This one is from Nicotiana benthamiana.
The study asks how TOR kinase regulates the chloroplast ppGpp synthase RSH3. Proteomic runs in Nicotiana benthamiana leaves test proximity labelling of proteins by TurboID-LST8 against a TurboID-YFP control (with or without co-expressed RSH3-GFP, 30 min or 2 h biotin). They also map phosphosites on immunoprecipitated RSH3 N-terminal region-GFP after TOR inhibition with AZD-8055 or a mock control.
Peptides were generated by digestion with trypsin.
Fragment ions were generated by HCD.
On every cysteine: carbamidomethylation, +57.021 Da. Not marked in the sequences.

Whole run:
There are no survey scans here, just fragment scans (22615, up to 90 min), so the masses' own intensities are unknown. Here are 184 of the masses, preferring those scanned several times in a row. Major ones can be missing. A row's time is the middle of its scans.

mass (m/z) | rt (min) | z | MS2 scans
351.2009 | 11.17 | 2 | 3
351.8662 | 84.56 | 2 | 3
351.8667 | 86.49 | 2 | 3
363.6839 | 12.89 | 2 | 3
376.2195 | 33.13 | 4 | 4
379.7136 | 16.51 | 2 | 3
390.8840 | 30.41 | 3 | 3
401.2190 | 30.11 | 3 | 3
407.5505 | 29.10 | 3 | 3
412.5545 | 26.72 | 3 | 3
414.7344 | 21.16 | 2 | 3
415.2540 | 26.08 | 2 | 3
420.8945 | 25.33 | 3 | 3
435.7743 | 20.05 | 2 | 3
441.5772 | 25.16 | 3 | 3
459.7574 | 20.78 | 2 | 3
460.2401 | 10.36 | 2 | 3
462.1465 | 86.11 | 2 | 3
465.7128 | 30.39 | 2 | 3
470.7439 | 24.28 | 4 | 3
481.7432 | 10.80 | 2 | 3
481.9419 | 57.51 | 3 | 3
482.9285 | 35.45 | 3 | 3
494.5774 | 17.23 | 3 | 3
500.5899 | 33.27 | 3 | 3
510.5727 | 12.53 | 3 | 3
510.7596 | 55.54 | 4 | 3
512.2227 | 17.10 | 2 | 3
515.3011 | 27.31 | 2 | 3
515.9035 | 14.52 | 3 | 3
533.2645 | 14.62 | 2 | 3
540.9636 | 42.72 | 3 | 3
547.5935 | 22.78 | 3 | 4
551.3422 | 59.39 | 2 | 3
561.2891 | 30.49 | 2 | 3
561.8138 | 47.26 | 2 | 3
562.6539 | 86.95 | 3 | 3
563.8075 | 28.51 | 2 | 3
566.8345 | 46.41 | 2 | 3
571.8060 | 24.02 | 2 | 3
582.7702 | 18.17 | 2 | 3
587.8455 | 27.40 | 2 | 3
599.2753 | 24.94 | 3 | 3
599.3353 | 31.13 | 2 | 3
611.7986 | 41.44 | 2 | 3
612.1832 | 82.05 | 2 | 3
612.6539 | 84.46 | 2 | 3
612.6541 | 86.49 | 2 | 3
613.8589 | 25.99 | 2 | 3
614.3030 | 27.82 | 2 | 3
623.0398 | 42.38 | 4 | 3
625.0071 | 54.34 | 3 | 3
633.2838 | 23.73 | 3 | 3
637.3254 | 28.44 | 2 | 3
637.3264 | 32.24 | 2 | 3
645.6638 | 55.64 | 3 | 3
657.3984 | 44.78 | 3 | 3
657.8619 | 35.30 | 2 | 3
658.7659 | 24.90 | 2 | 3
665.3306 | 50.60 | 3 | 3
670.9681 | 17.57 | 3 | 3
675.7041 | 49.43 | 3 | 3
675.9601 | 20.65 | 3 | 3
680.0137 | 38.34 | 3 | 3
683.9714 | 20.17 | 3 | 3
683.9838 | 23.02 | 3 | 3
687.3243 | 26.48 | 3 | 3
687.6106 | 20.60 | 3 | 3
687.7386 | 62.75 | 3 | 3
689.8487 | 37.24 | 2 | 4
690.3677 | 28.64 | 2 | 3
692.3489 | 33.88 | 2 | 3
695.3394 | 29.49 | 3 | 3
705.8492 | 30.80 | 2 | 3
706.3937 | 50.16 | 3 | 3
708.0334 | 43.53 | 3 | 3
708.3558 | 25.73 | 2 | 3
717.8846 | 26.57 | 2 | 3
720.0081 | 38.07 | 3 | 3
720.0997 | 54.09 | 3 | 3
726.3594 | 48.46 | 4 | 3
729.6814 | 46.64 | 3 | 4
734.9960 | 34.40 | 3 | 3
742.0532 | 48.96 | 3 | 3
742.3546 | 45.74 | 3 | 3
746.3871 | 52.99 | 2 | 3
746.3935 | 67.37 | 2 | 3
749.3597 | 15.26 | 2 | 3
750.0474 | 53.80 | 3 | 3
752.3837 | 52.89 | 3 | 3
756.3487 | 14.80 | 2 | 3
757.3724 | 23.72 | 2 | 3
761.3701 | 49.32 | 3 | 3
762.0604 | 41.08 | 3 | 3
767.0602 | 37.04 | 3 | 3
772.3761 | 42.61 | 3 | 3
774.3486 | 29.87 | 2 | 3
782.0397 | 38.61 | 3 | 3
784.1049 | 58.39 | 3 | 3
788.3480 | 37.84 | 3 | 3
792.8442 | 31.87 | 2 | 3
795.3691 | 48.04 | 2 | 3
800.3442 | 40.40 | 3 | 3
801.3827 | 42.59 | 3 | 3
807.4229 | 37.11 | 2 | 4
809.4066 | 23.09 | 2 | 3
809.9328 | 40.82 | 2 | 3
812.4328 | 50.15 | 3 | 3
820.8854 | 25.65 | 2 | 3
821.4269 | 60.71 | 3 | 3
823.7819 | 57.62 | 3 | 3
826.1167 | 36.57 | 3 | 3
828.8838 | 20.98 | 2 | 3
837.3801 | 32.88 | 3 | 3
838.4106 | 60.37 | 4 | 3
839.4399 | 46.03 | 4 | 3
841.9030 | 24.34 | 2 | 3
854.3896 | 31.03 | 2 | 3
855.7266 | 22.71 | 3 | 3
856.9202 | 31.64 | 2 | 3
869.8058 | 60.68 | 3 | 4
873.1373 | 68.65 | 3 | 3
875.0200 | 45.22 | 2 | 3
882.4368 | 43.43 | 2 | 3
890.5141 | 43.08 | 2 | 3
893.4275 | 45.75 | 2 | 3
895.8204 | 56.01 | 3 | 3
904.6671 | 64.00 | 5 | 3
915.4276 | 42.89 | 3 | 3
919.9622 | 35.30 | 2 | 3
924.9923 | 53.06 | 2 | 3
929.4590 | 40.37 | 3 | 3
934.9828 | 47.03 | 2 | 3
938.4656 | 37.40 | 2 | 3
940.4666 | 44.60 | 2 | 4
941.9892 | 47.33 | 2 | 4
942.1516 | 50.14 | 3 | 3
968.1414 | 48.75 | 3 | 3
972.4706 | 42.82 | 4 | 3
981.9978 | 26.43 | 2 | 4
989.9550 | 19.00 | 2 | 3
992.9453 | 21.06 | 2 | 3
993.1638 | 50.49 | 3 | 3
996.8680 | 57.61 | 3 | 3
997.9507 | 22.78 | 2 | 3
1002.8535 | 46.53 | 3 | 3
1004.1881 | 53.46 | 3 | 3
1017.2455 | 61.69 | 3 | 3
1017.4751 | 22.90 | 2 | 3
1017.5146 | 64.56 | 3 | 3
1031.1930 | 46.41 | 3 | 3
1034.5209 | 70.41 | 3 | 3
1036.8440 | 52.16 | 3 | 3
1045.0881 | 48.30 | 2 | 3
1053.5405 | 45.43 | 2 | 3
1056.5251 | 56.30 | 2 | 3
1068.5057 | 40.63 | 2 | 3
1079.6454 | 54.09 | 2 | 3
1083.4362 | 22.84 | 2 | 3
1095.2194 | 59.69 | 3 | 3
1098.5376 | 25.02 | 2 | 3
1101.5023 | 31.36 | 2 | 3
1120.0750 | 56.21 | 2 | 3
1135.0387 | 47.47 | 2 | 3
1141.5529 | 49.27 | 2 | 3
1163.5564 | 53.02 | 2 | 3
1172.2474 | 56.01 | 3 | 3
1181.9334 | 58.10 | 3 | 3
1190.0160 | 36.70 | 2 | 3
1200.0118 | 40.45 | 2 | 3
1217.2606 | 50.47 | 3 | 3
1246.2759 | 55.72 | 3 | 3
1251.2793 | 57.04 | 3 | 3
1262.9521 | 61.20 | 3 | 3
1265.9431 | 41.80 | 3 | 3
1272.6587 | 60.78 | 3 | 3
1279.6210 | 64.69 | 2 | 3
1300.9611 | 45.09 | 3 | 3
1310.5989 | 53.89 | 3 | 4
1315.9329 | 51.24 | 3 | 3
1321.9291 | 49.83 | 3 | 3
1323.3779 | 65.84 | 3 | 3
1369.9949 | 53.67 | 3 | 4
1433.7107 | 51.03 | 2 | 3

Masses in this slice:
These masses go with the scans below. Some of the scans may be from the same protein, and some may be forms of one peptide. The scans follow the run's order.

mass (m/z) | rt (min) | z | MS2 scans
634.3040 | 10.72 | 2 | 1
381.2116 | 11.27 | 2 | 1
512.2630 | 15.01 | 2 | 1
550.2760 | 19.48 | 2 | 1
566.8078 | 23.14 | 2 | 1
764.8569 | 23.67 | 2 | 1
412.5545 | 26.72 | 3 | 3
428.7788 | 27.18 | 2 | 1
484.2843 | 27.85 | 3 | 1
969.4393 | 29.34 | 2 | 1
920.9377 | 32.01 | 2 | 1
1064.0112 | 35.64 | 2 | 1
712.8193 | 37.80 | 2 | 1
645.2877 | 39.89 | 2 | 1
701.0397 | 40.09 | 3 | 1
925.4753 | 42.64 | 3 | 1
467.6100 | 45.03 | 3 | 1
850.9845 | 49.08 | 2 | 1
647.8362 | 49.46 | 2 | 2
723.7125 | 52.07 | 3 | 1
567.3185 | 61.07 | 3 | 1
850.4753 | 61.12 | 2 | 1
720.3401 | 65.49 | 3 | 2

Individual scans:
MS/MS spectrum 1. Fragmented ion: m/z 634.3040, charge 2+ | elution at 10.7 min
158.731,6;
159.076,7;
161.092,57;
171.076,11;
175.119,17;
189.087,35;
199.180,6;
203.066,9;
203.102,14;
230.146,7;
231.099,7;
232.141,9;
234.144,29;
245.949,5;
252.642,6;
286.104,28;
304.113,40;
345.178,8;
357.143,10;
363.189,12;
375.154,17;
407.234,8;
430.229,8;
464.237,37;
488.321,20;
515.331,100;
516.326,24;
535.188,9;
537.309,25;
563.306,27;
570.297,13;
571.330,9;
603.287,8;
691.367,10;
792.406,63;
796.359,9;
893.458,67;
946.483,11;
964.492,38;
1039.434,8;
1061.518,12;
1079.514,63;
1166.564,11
Annotation: 234.144 -> y2 +SK, 464.237 -> y4 +SE[+14.0157], 563.306 -> y5 +V, 691.367 -> y6 +Q, 792.406 -> y7 +T, 893.458 -> y8 +T, 964.492 -> y9 +A, 1079.514 -> y10 +D, 1166.564 -> y11 +S, 189.087 -> b2 +TS, 304.113 -> b3 +D, 375.154 -> b4 +A, 946.483 -> y9-H2O, 1061.518 -> y10-H2O, 171.076 -> b2-H2O, 286.104 -> b3-H2O, 357.143 -> b4-H2O, 161.092 -> a2, 203.066 -> internal SD, 203.102 -> internal TT, 231.099 -> internal SE[+14.0157], 430.229 -> internal TTQV
Interpretation: TSDATTQVSE[+14.0157]SK (0.55)

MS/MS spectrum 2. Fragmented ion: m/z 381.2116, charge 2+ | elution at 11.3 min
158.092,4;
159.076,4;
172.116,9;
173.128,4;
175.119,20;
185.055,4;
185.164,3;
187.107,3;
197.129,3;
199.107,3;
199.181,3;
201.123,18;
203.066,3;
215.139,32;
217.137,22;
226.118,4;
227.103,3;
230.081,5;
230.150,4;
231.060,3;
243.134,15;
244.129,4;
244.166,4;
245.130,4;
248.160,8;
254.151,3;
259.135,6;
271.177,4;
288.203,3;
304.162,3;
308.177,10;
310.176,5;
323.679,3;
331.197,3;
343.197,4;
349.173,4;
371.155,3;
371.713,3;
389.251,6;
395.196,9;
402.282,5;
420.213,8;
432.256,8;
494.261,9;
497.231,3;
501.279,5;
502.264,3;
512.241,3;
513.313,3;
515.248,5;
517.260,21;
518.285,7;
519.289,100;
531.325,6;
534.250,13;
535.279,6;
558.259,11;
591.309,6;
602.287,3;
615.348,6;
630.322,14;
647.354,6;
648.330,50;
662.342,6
Annotation: 175.119 -> y1 +R, 288.203 -> y2 +I, 432.256 -> y4 +GS, 519.289 -> y5 +S, 648.330 -> y6 +E, 243.134 -> b2 +IE, 158.092 -> y1-NH3, 271.177 -> y2-NH3, 501.279 -> y5-H2O, 502.264 -> y5-NH3, 630.322 -> y6-H2O, 215.139 -> a2, 173.128 -> internal SI-CO, 201.123 -> internal SI
Interpretation: IESGSIR (0.90); or LESGSIR (0.05)
The sequence fits with Ile and with Leu.
Likely interfering peptide: KDVDGAYM[+15.9949]TK, charge 3, m/z 381.85; its peaks: 244.129 -> b2, 248.160 -> y2, 343.197 -> b3, 395.196 -> y3, 515.248 -> b5, 558.259 -> y4

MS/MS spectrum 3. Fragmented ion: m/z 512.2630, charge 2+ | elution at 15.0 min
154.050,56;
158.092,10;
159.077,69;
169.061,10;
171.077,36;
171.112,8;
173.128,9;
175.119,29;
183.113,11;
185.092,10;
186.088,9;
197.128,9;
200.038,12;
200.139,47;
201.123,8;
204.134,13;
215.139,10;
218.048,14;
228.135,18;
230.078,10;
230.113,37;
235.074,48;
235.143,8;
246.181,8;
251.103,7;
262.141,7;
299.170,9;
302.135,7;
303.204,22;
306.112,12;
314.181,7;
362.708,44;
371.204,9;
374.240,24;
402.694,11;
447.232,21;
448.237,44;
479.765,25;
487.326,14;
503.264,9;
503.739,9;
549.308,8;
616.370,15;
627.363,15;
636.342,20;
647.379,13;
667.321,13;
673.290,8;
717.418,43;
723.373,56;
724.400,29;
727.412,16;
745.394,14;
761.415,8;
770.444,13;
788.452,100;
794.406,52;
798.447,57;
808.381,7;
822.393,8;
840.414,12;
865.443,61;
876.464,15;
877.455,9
Annotation: 549.308 -> y5, 636.342 -> y6 +S, 723.373 -> y7 +S, 794.406 -> y8 +A, 865.443 -> y9 +A, 159.077 -> b2 +SA, 230.113 -> b3 +A, 503.264 -> p-H2O++, 306.112 -> internal SSM
Interpretation: SAAASSMSALK (0.99)

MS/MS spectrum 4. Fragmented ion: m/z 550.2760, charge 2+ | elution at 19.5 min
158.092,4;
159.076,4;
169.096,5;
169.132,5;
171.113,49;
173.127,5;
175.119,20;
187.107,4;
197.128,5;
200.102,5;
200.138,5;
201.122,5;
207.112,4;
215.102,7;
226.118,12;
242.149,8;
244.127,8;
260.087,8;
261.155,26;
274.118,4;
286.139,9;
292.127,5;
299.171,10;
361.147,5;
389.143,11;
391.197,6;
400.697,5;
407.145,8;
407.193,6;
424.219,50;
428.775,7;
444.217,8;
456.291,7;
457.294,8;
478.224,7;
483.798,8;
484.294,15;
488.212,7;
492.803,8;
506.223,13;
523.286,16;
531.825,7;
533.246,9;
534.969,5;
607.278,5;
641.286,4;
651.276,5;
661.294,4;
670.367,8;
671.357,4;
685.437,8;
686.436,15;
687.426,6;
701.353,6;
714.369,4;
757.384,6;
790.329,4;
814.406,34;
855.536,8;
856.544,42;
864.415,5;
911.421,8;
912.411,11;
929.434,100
Annotation: 261.155 -> y2 +NK, 424.219 -> y3 +Y, 523.286 -> y4 +V, 757.384 -> y6 +SF, 814.406 -> y7 +G, 929.434 -> y8 +D, 171.113 -> b2 +AV, 286.139 -> b3 +D, 244.127 -> y2-NH3, 407.193 -> y3-NH3, 911.421 -> y8-H2O, 912.411 -> y8-NH3, 187.107 -> internal VD-CO, 215.102 -> internal VD, 260.087 -> internal DGS, 274.118 -> internal GSF-H2O, 292.127 -> internal GSF, 391.197 -> internal GSFV
Interpretation: AVDGSFVYNK (0.99)

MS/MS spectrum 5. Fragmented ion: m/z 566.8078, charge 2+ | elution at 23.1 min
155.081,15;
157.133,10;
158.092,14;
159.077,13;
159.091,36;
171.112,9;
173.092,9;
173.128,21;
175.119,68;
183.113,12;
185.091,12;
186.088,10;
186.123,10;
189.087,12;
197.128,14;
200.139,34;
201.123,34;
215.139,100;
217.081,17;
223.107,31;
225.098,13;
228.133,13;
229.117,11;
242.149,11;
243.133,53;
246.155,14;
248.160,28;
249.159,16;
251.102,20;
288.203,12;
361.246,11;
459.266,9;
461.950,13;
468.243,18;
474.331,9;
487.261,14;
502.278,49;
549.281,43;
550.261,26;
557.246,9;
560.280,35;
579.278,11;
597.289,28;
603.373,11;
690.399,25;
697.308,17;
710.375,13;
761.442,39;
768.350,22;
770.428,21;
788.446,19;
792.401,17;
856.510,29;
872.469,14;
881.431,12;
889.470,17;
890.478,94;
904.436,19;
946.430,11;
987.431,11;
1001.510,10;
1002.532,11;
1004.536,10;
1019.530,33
Annotation: 248.160 -> y2 +TK, 361.246 -> y3 +L, 474.331 -> y4 +L, 603.373 -> y5 +E, 690.399 -> y6 +S, 761.442 -> y7 +A, 890.478 -> y8 +E, 1019.530 -> y9 +E, 243.133 -> b2 +LE, 872.469 -> y8-H2O, 1001.510 -> y9-H2O, 215.139 -> a2
Interpretation: LEEASELLTK (0.99)

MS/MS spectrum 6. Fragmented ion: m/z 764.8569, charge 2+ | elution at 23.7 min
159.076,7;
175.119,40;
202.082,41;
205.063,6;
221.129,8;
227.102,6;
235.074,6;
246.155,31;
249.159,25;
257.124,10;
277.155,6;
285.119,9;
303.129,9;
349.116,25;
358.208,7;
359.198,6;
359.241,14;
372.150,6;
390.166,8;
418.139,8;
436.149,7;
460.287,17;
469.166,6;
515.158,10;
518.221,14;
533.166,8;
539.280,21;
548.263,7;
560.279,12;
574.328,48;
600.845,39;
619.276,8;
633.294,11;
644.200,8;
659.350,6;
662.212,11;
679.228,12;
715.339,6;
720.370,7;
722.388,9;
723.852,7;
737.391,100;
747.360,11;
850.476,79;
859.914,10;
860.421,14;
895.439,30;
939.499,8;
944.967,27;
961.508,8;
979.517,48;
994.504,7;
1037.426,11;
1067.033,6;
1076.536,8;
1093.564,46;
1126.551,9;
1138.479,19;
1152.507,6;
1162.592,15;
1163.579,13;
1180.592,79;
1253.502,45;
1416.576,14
Annotation: 175.119 -> y1 +R, 246.155 -> y2 +A, 359.241 -> y3 +I, 460.287 -> y4 +T, 574.328 -> y5 +N, 737.391 -> y6 +Y, 850.476 -> y7 +L, 979.517 -> y8 +E, 1093.564 -> y9 +N, 1180.592 -> y10 +S, 202.082 -> b3 +SGG, 349.116 -> b4 +M[+15.9949], 436.149 -> b5 +S, 679.228 -> b7 +NE, 720.370 -> y6-NH3, 961.508 -> y8-H2O, 1076.536 -> y9-NH3, 1162.592 -> y10-H2O, 285.119 -> b4-CH4SO, 372.150 -> b5-CH4SO, 418.139 -> b5-H2O, 533.166 -> b6-NH3, 662.212 -> b7-NH3, 205.063 -> internal GM[+15.9949], 235.074 -> internal M[+15.9949]S, 249.159 -> internal LY-CO, 277.155 -> internal LY
Interpretation: SGGM[+15.9949]SNELYNTIAR (0.99)

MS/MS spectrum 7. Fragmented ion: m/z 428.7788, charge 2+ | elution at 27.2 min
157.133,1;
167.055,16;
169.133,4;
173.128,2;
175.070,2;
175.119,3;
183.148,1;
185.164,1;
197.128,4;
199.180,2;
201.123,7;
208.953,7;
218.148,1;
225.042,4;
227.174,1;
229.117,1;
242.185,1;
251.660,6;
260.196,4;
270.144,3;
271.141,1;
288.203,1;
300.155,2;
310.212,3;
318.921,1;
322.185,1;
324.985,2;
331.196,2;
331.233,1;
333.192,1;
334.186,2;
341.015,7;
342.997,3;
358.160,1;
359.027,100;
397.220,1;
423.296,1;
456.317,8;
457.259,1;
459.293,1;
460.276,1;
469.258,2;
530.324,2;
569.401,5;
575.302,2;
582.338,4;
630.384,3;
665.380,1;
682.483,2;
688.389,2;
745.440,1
Annotation: 260.196 -> y2 +LK, 456.317 -> y4 +PV, 569.401 -> y5 +L, 682.483 -> y6 +I, 175.070 -> b2 +SS, 242.185 -> y2-H2O, 270.144 -> b3-H2O
Interpretation: SSILPVLK (0.90)
Likely interfering peptide: M[+15.9949]IHPVIDELAK, charge 3, m/z 427.90; its peaks: 218.148 -> y2, 331.233 -> y3, 460.276 -> y4, 575.302 -> y5, 688.389 -> y6

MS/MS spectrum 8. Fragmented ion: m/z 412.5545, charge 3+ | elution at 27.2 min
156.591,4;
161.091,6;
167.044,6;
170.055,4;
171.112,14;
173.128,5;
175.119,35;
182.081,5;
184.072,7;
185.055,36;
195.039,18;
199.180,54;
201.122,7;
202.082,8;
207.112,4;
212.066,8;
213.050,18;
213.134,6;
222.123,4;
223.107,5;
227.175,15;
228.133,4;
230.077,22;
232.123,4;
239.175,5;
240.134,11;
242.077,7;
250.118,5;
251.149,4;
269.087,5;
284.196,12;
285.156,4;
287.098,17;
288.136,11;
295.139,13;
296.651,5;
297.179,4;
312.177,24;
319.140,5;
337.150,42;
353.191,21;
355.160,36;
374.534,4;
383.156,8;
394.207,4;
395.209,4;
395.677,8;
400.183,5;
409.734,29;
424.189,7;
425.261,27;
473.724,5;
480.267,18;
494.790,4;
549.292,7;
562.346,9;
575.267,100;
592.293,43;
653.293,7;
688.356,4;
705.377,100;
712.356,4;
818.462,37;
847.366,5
Annotation: no ion series assigned
Interpretation: not identified

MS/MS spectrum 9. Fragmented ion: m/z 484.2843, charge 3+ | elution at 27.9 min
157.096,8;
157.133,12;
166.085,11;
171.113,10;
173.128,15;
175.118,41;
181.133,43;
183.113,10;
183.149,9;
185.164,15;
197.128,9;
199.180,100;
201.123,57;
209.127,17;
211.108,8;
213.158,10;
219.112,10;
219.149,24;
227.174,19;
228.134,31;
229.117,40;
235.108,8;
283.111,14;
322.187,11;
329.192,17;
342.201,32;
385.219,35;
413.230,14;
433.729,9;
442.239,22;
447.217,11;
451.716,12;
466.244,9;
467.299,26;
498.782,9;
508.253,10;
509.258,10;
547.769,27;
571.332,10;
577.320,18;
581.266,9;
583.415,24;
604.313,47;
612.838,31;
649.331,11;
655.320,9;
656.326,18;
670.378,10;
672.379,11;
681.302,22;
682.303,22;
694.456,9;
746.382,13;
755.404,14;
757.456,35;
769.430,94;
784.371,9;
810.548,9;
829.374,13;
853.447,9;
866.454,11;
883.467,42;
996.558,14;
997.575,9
Annotation: 175.118 -> y1 +R, 329.192 -> y3 +PG, 571.332 -> y5 +NK, 672.379 -> y6 +T, 769.430 -> y7 +P, 385.219 -> y7++, 883.467 -> y8 +N, 442.239 -> y8++, 996.558 -> y9 +L, 498.782 -> y9++, 612.838 -> y11++ +DI, 227.174 -> b2 +LI, 342.201 -> b3 +D, 866.454 -> y8-NH3, 433.729 -> y8-NH3++, 199.180 -> a2
Interpretation: LIDILNPTNKPGR (0.99)

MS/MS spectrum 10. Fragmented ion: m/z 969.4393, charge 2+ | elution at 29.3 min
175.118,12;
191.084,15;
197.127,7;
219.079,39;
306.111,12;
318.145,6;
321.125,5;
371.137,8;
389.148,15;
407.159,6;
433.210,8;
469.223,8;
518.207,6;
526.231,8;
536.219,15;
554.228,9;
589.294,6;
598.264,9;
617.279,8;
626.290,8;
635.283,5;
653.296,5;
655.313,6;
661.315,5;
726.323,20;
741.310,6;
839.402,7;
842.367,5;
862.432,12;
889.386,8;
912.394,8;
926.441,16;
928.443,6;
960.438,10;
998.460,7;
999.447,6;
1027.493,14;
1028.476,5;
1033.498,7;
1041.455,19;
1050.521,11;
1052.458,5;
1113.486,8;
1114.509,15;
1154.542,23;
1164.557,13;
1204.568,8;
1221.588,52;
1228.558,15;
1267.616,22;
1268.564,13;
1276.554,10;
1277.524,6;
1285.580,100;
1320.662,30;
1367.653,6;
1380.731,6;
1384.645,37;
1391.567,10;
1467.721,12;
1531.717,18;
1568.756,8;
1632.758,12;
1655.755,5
Annotation: 175.118 -> y1 +R, 469.223 -> y3 +M[+15.9949]F, 598.264 -> y4 +E, 726.323 -> y5 +Q, 839.402 -> y6 +I, 926.441 -> y7 +S, 1027.493 -> y8 +T, 1114.509 -> y9 +S, 1228.558 -> y10 +N, 1285.580 -> y11 +G, 1384.645 -> y12 +V, 1531.717 -> y13 +F, 1632.758 -> y14 +T, 219.079 -> b2 +M[+15.9949]A, 306.111 -> b3 +S, 407.159 -> b4 +T, 554.228 -> b5 +F, 653.296 -> b6 +V, 1050.521 -> y9-CH4SO, 1164.557 -> y10-CH4SO, 1221.588 -> y11-CH4SO, 1268.564 -> y11-NH3, 1467.721 -> y13-CH4SO, 389.148 -> b4-H2O, 536.219 -> b5-H2O, 589.294 -> b6-CH4SO, 635.283 -> b6-H2O, 191.084 -> a2, 526.231 -> a5, 960.438 -> p-H2O++
Interpretation: M[+15.9949]ASTFVGNSTSIQEM[+15.9949]FR (0.99)

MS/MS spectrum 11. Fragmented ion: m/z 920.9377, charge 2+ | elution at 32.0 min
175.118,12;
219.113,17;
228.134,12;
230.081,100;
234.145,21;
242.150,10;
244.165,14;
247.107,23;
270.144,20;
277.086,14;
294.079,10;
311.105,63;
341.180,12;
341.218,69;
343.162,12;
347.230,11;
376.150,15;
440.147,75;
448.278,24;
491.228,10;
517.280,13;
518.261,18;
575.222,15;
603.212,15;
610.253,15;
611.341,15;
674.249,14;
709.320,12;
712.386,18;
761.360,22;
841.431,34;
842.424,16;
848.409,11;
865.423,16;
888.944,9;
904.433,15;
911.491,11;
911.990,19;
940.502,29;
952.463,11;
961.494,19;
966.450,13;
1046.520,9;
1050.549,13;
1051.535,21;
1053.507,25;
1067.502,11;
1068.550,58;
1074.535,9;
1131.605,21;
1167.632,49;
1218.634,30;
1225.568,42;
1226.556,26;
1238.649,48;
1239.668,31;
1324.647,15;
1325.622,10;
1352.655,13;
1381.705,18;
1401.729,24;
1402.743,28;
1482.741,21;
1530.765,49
Annotation: 234.145 -> y2 +SK, 347.230 -> y3 +L, 448.278 -> y4 +T, 611.341 -> y5 +Y, 712.386 -> y6 +T, 841.431 -> y7 +E, 940.502 -> y8 +V, 1068.550 -> y9 +Q, 1167.632 -> y10 +V, 1238.649 -> y11 +A, 1401.729 -> y12 +Y, 1530.765 -> y13 +E, 311.105 -> b2 +YM[+15.9949], 440.147 -> b3 +E, 603.212 -> b4 +Y, 674.249 -> b5 +A, 1050.549 -> y9-H2O, 1051.535 -> y9-NH3, 247.107 -> b2-CH4SO, 376.150 -> b3-CH4SO, 610.253 -> b5-CH4SO, 709.320 -> b6-CH4SO, 888.944 -> p-CH4SO++, 1402.743 -> y12 iso1
Interpretation: YM[+15.9949]EYAVQVETYTLSK (0.99)

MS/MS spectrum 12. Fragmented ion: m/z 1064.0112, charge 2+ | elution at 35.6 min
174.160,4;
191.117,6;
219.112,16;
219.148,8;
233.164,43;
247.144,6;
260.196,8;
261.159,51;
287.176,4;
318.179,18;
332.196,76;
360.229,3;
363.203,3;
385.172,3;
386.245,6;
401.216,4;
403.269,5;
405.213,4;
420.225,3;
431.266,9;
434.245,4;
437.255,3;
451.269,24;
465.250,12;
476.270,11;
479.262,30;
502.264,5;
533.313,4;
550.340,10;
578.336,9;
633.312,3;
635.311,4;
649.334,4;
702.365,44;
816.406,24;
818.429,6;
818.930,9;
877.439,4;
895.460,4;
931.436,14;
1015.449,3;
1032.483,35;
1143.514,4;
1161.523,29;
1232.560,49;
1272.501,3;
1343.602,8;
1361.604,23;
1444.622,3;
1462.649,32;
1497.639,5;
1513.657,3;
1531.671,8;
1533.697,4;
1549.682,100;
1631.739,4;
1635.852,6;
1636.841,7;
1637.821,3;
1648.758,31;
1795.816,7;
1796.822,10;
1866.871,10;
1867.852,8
Annotation: 260.196 -> y2 +LK, 476.270 -> y4 +SE, 702.365 -> y6 +PE, 816.406 -> y7 +N, 931.436 -> y8 +D, 1032.483 -> y9 +T, 1161.523 -> y10 +E, 1232.560 -> y11 +A, 1361.604 -> y12 +E, 1462.649 -> y13 +T, 1549.682 -> y14 +S, 1648.758 -> y15 +V, 1795.816 -> y16 +F, 1866.871 -> y17 +A, 261.159 -> b2 +FI, 332.196 -> b3 +A, 479.262 -> b4 +F, 578.336 -> b5 +V, 895.460 -> b8 +STE, 1015.449 -> y9-NH3, 1143.514 -> y10-H2O, 1343.602 -> y12-H2O, 1531.671 -> y14-H2O, 1631.739 -> y15-NH3, 877.439 -> b8-H2O, 233.164 -> a2, 451.269 -> a4, 550.340 -> a5, 191.117 -> internal AF-CO, 219.112 -> internal AF, 219.148 -> internal FV-CO, 247.144 -> internal FV, 318.179 -> internal AFV, 405.213 -> internal AFVS, 431.266 -> internal IAFV, 1796.822 -> y16 iso1
Interpretation: FIAFVSTEAETDNPESELK (0.99)

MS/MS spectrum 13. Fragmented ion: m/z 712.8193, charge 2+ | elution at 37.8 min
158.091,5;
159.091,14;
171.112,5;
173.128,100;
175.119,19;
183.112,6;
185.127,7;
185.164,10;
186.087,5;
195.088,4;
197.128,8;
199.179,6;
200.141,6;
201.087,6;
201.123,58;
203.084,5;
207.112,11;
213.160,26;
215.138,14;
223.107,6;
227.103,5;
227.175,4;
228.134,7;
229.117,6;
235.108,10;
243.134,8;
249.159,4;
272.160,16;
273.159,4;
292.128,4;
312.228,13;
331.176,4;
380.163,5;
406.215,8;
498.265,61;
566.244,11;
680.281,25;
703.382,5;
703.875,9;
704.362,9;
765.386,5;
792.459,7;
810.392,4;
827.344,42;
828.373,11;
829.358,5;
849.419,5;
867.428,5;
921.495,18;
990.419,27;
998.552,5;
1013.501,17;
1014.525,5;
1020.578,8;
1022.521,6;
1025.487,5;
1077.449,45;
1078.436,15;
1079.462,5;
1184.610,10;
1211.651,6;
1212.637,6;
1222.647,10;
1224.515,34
Annotation: 406.215 -> y3 +CVK, 566.244 -> y4 +C, 680.281 -> y5 +N, 827.344 -> y6 +F, 990.419 -> y7 +Y, 1077.449 -> y8 +S, 1224.515 -> y9 +F, 201.123 -> b2 +SI, 183.112 -> b2-H2O, 173.128 -> a2, 207.112 -> internal FS-CO, 235.108 -> internal FS
Interpretation: SIFSYFNCCVK (0.99)

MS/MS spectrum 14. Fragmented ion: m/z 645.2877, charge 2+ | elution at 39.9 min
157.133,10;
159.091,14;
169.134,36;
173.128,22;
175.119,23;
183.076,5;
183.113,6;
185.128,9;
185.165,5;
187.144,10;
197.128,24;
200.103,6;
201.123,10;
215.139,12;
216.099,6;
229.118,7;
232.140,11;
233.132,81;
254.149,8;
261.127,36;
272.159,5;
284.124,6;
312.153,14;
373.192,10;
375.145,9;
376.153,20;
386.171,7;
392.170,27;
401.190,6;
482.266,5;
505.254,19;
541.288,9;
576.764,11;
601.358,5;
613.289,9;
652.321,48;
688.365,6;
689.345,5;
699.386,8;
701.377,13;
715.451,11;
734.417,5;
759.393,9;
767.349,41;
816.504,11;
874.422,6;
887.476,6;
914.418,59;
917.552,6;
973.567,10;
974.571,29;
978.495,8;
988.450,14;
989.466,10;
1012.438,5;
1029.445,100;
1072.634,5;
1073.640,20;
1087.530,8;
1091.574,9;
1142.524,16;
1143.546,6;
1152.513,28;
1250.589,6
Annotation: 175.119 -> y1 +R, 232.140 -> y2 +G, 392.170 -> y3 +C, 505.254 -> y4 +L, 652.321 -> y5 +F, 767.349 -> y6 +D, 914.418 -> y7 +F, 1029.445 -> y8 +D, 1142.524 -> y9 +L, 261.127 -> b2 +M[+15.9949]L, 376.153 -> b3 +D, 375.145 -> y3-NH3, 197.128 -> b2-CH4SO, 312.153 -> b3-CH4SO, 233.132 -> a2, 613.289 -> p-CH4SO++, 201.123 -> internal LD-CO, 229.118 -> internal LD
Interpretation: M[+15.9949]LDFDFLCGR (0.99)

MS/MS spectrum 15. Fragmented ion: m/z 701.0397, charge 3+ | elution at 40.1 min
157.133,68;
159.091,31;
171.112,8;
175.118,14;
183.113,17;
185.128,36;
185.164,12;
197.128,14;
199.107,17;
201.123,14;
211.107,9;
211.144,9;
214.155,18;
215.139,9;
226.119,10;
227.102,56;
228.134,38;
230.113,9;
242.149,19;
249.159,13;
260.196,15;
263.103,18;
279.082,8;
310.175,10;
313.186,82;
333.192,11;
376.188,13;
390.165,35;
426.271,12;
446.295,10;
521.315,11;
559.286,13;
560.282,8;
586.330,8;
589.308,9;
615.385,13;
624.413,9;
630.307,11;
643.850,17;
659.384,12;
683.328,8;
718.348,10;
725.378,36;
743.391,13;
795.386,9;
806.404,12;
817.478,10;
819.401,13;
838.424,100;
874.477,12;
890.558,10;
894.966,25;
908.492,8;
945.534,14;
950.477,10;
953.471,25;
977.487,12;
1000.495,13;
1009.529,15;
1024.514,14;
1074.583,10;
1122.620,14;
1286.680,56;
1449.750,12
Annotation: 260.196 -> y2 +LK, 446.295 -> y4 +SV, 817.478 -> y7 +ELE, 1286.680 -> y11, 643.850 -> y11++, 1449.750 -> y12 +Y, 725.378 -> y12++, 838.424 -> y14++ +PE, 894.966 -> y15++ +L, 185.128 -> b2 +AL, 313.186 -> b3 +Q, 426.271 -> b4 +L, 215.139 -> y4-NH3++, 950.477 -> y16-NH3++, 819.401 -> b14-H2O++, 157.133 -> a2, 199.107 -> internal PE-CO, 211.144 -> internal LP, 214.155 -> internal LQ-CO, 227.102 -> internal PE, 242.149 -> internal LQ, 390.165 -> internal PEY
Interpretation: ALQLPEYPDEKELESVLK (0.99)

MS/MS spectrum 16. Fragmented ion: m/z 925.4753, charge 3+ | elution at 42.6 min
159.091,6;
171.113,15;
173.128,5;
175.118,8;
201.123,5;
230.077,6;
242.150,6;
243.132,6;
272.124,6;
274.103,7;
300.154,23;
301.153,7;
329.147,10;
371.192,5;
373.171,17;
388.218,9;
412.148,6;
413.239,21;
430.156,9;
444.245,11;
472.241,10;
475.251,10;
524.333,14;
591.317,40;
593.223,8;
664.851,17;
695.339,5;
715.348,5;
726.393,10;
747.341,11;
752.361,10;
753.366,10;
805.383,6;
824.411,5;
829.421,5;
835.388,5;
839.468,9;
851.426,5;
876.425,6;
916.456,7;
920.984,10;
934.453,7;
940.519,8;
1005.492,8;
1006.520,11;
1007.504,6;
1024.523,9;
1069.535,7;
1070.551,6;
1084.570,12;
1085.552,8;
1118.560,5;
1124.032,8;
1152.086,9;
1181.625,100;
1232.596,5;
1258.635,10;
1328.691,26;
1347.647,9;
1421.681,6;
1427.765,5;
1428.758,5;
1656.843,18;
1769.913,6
Annotation: 175.118 -> y1 +R, 524.333 -> y4 +HVL, 726.393 -> y6 +SD, 839.468 -> y7 +L, 940.519 -> y8 +T, 1084.570 -> y10 +GS, 1181.625 -> y11 +P, 591.317 -> y11++, 1328.691 -> y12 +F, 664.851 -> y12++, 1427.765 -> y13 +V, 1656.843 -> y16 +GGD, 1769.913 -> y17 +I, 920.984 -> y18++ +A, 1070.551 -> y21++ +EGI, 1152.086 -> y22++ +Y, 201.123 -> b2 +VT, 373.171 -> b4 +DG, 472.241 -> b5 +V, 934.453 -> b9, 1005.492 -> b10 +A, 1118.560 -> b11 +I, 1232.596 -> b13 +GG, 1347.647 -> b14 +D, 173.128 -> a2, 444.245 -> a5, 230.077 -> internal GGD, 242.150 -> internal GIA, 272.124 -> internal DGV, 274.103 -> internal TDG, 329.147 -> internal GGDV, 371.192 -> internal EGIA, 1428.758 -> y13 iso1
Interpretation: VTDGVYEGIAIGGDVFPGSTLSDHVLR (0.99)
Likely interfering peptide: GLELIPSENFTSVSVM[+15.9949]QAVGSVM[+15.9949]TNK, charge 3, m/z 924.13; its peaks: 171.113 -> b2, 300.154 -> b3, 413.239 -> b4, 695.339 -> y6, 752.361 -> y7, 851.426 -> y8

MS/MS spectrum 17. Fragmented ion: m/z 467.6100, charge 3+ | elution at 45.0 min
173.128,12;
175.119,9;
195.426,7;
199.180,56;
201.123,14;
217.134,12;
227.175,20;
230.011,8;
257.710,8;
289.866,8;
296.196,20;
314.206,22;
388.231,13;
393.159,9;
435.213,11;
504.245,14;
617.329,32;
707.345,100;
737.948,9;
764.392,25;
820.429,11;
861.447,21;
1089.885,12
Annotation: 504.245 -> y4, 617.329 -> y5 +L, 764.392 -> y6 +F, 861.447 -> y7 +P, 227.175 -> b2 +IL, 314.206 -> b3 +S, 296.196 -> b3-H2O, 199.180 -> a2, 173.128 -> internal LS-CO, 201.123 -> internal LS
Interpretation: ILSLLPFLNNEK (0.99)

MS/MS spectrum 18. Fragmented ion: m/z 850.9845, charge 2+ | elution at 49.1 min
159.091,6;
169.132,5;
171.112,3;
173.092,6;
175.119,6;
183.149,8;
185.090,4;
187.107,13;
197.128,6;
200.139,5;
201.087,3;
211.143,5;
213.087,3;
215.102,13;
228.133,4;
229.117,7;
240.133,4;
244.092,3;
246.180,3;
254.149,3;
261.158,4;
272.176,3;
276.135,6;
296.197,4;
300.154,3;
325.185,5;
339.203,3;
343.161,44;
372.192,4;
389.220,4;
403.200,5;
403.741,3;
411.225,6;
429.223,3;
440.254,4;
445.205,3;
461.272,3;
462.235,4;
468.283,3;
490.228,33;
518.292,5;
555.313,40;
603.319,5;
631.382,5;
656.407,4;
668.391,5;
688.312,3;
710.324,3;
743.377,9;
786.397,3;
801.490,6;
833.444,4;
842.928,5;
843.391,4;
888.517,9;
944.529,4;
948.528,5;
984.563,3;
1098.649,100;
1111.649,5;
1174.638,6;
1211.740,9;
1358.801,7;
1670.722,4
Annotation: 461.272 -> y4, 518.292 -> y5 +G, 631.382 -> y6 +L, 801.490 -> y8 +GL, 888.517 -> y9 +S, 1098.649 -> y11 +PI, 1211.740 -> y12 +L, 1358.801 -> y13 +F, 215.102 -> b2 +DV, 343.161 -> b3 +Q, 490.228 -> b4 +F, 603.319 -> b5 +L, 984.563 -> y10-NH3, 187.107 -> a2, 462.235 -> a4, 171.112 -> internal GL, 183.149 -> internal LP-CO, 200.139 -> internal VQ-CO, 211.143 -> internal LP, 228.133 -> internal VQ, 261.158 -> internal FL, 276.135 -> internal QF, 389.220 -> internal QFL, 468.283 -> internal PISGL
Interpretation: DVQFLPISGLLGSNLK (0.99)

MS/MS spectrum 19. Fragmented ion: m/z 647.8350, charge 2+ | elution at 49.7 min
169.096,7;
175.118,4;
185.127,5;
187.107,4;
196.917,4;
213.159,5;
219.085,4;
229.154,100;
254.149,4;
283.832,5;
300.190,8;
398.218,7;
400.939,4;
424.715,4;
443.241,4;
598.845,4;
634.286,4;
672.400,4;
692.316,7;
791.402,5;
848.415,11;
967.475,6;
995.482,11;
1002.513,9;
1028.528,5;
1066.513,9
Annotation: 229.154 -> y2 +PL, 300.190 -> y3 +A, 398.218 -> b3 +LHF, 692.316 -> b5 +FM[+15.9949], 791.402 -> b6 +V, 848.415 -> b7 +G, 424.715 -> b7++, 995.482 -> b8 +F, 1066.513 -> b9 +A, 1002.513 -> b9-CH4SO, 169.096 -> internal AP
Interpretation: LHFFM[+15.9949]VGFAPL (0.98)

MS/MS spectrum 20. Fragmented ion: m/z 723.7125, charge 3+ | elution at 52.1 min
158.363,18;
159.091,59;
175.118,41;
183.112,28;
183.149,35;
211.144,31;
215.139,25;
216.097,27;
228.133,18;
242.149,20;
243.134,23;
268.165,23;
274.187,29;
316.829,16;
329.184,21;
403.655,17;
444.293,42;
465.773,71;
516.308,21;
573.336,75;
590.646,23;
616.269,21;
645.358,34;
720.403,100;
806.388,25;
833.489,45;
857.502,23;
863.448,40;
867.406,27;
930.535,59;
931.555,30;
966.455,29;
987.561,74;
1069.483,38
Annotation: 175.118 -> y1 +R, 274.187 -> y2 +V, 444.293 -> y4 +AV, 573.336 -> y5 +E, 720.403 -> y6 +F, 833.489 -> y7 +L, 930.535 -> y8 +P, 465.773 -> y8++, 987.561 -> y9 +G, 242.149 -> b3 +AGL, 329.184 -> b4 +S, 1069.483 -> b11, 863.448 -> y16-H2O++, 183.149 -> internal PL-CO, 211.144 -> internal PL, 228.133 -> internal NL, 268.165 -> internal LGP
Interpretation: AGLSPENLGDDLGPLFEAVVR (0.99)

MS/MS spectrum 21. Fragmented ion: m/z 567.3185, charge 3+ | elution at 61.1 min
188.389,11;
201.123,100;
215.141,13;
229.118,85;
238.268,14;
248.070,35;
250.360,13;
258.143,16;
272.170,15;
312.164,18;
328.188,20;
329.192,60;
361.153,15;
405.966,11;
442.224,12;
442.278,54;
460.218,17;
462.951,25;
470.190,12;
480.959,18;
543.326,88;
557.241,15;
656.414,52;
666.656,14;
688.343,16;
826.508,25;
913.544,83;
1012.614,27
Annotation: 272.170 -> y2 +PR, 329.192 -> y3 +G, 442.278 -> y4 +I, 543.326 -> y5 +T, 656.414 -> y6 +L, 826.508 -> y8 +GL, 913.544 -> y9 +S, 1012.614 -> y10 +V, 229.118 -> b2 +DL, 328.188 -> b3 +V, 688.343 -> b6 +SCL, 312.164 -> y3-NH3, 557.241 -> b5-H2O, 201.123 -> a2, 215.141 -> internal LT, 248.070 -> internal SC, 258.143 -> internal SGL, 361.153 -> internal SCL, 460.218 -> internal LVSC
Interpretation: DLVSCLVSGLLTIGPR (0.99)

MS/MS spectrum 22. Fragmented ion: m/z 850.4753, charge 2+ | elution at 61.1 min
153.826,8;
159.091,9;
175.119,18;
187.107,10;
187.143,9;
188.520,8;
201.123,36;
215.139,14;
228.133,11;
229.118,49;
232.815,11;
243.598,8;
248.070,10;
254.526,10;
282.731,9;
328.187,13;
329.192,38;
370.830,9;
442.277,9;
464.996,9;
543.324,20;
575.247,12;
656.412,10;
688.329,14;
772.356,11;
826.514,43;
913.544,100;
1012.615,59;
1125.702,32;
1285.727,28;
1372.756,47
Same neutral mass as scan 21, at another charge and at about the same time. The peaks in common include scan 21's b6, y3, y4, y5, y6, y8, y9 and y10.
Annotation: 175.119 -> y1 +R, 329.192 -> y3 +GP, 442.277 -> y4 +I, 543.324 -> y5 +T, 656.412 -> y6 +L, 826.514 -> y8 +GL, 913.544 -> y9 +S, 1012.615 -> y10 +V, 1125.702 -> y11 +L, 1285.727 -> y12 +C, 1372.756 -> y13 +S, 229.118 -> b2 +DL, 328.187 -> b3 +V, 575.247 -> b5 +SC, 688.329 -> b6 +L, 201.123 -> a2, 187.107 -> internal VS, 187.143 -> internal LT-CO, 215.139 -> internal LT, 248.070 -> internal SC
Interpretation: DLVSCLVSGLLTIGPR (0.99)

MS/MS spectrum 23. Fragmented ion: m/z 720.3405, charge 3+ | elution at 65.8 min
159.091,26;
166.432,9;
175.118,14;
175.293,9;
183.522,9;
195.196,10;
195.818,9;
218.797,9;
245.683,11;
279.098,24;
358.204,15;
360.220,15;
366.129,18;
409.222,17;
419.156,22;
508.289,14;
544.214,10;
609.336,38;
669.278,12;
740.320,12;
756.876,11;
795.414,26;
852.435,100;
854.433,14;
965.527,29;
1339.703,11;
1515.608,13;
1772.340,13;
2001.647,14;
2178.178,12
Annotation: no ion series assigned
Interpretation: unidentified

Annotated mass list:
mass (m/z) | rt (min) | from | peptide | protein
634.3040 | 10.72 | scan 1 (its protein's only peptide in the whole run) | TSDATTQVSE[+14.0157]SK (uncertain) | Probable methyltransferase PMT26 (A0A1U7VTF5), if the peptide is right (rests on one peptide)
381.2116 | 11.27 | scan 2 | IESGSIR | Eukaryotic peptide chain release factor GTP-binding subunit ERF3A-like isoform X1 (A0A1U7X1C8)
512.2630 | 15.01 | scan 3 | SAAASSMSALK | ATP citrate synthase (A0A1U7XHS1)
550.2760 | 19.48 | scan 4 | AVDGSFVYNK | Guanosine nucleotide diphosphate dissociation inhibitor (A0A1U7UZ28)
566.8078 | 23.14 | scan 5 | LEEASELLTK | FAM10 family protein At4g22670-like isoform X1 (A0A1U7WQ81)
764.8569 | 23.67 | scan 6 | SGGM[+15.9949]SNELYNTIAR | ATP citrate synthase (A0A1U7XHS1)
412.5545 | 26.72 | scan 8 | no label | -
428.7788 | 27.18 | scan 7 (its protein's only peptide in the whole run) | SSILPVLK | Brefeldin A-inhibited guanine nucleotide-exchange protein 2-like (A0A1U7YIL0) (rests on one peptide)
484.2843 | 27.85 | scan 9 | LIDILNPTNKPGR | Phospho-2-dehydro-3-deoxyheptonate aldolase (A0A1U7VXQ8)
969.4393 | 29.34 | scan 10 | M[+15.9949]ASTFVGNSTSIQEM[+15.9949]FR | a variant or close relative of Tubulin beta chain (A0A1U7VT94)
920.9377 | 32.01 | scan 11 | YM[+15.9949]EYAVQVETYTLSK | ATP citrate synthase (A0A1U7XHS1)
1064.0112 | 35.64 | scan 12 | FIAFVSTEAETDNPESELK | Guanosine nucleotide diphosphate dissociation inhibitor (A0A1U7UZ28)
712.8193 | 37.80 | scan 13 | SIFSYFNCCVK | Uncharacterized protein LOC107825137 (A0A1S4D2A3)
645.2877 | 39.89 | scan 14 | M[+15.9949]LDFDFLCGR | ATP citrate synthase (A0A1U7XHS1)
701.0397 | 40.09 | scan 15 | ALQLPEYPDEKELESVLK | Phospho-2-dehydro-3-deoxyheptonate aldolase (A0A1U7VXQ8)
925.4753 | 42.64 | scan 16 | VTDGVYEGIAIGGDVFPGSTLSDHVLR | ATP citrate synthase (A0A1U7XHS1)
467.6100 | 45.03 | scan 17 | ILSLLPFLNNEK | rps18
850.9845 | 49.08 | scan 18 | DVQFLPISGLLGSNLK | Eukaryotic peptide chain release factor GTP-binding subunit ERF3A-like isoform X1 (A0A1U7X1C8)
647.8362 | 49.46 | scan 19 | LHFFM[+15.9949]VGFAPL | Tubulin beta chain (A0A1U7VT94)
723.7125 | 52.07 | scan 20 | AGLSPENLGDDLGPLFEAVVR | Translation factor GUF1 homolog, chloroplastic (A0A1U7VMT8)
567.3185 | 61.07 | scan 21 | DLVSCLVSGLLTIGPR | ATP citrate synthase (A0A1U7XHS1)
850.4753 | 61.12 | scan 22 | DLVSCLVSGLLTIGPR | ATP citrate synthase (A0A1U7XHS1)
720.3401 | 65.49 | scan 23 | no label | -

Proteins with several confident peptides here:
- Scans 2 and 18: 2 peptides of Eukaryotic peptide chain release factor GTP-binding subunit ERF3A-like isoform X1 (LOC104229352, A0A1U7X1C8, Nicotiana sylvestris). These scans cover residues 285-300 and 353-359 of its 535 residues.
- Scans 3, 6, 11, 14, 16, 21 and 22: 6 peptides of ATP citrate synthase (LOC104238819, A0A1U7XHS1, Nicotiana sylvestris). These scans cover residues 26-35, 90-100, 176-216, 432-447 and 516-530 of its 608 residues.
- Scans 4 and 12: 2 peptides of Guanosine nucleotide diphosphate dissociation inhibitor (LOC104210726, A0A1U7UZ28, Nicotiana sylvestris). These scans cover residues 103-112 and 350-368 of its 444 residues.
- Scans 9 and 15: 2 peptides of Phospho-2-dehydro-3-deoxyheptonate aldolase (LOC104220563, A0A1U7VXQ8, Nicotiana sylvestris). These scans cover residues 78-95 and 366-378 of its 517 residues.
- Scans 10 and 19: 2 peptides of Tubulin beta chain (LOC104220410, A0A1U7VT94, Nicotiana sylvestris) or of its close relatives.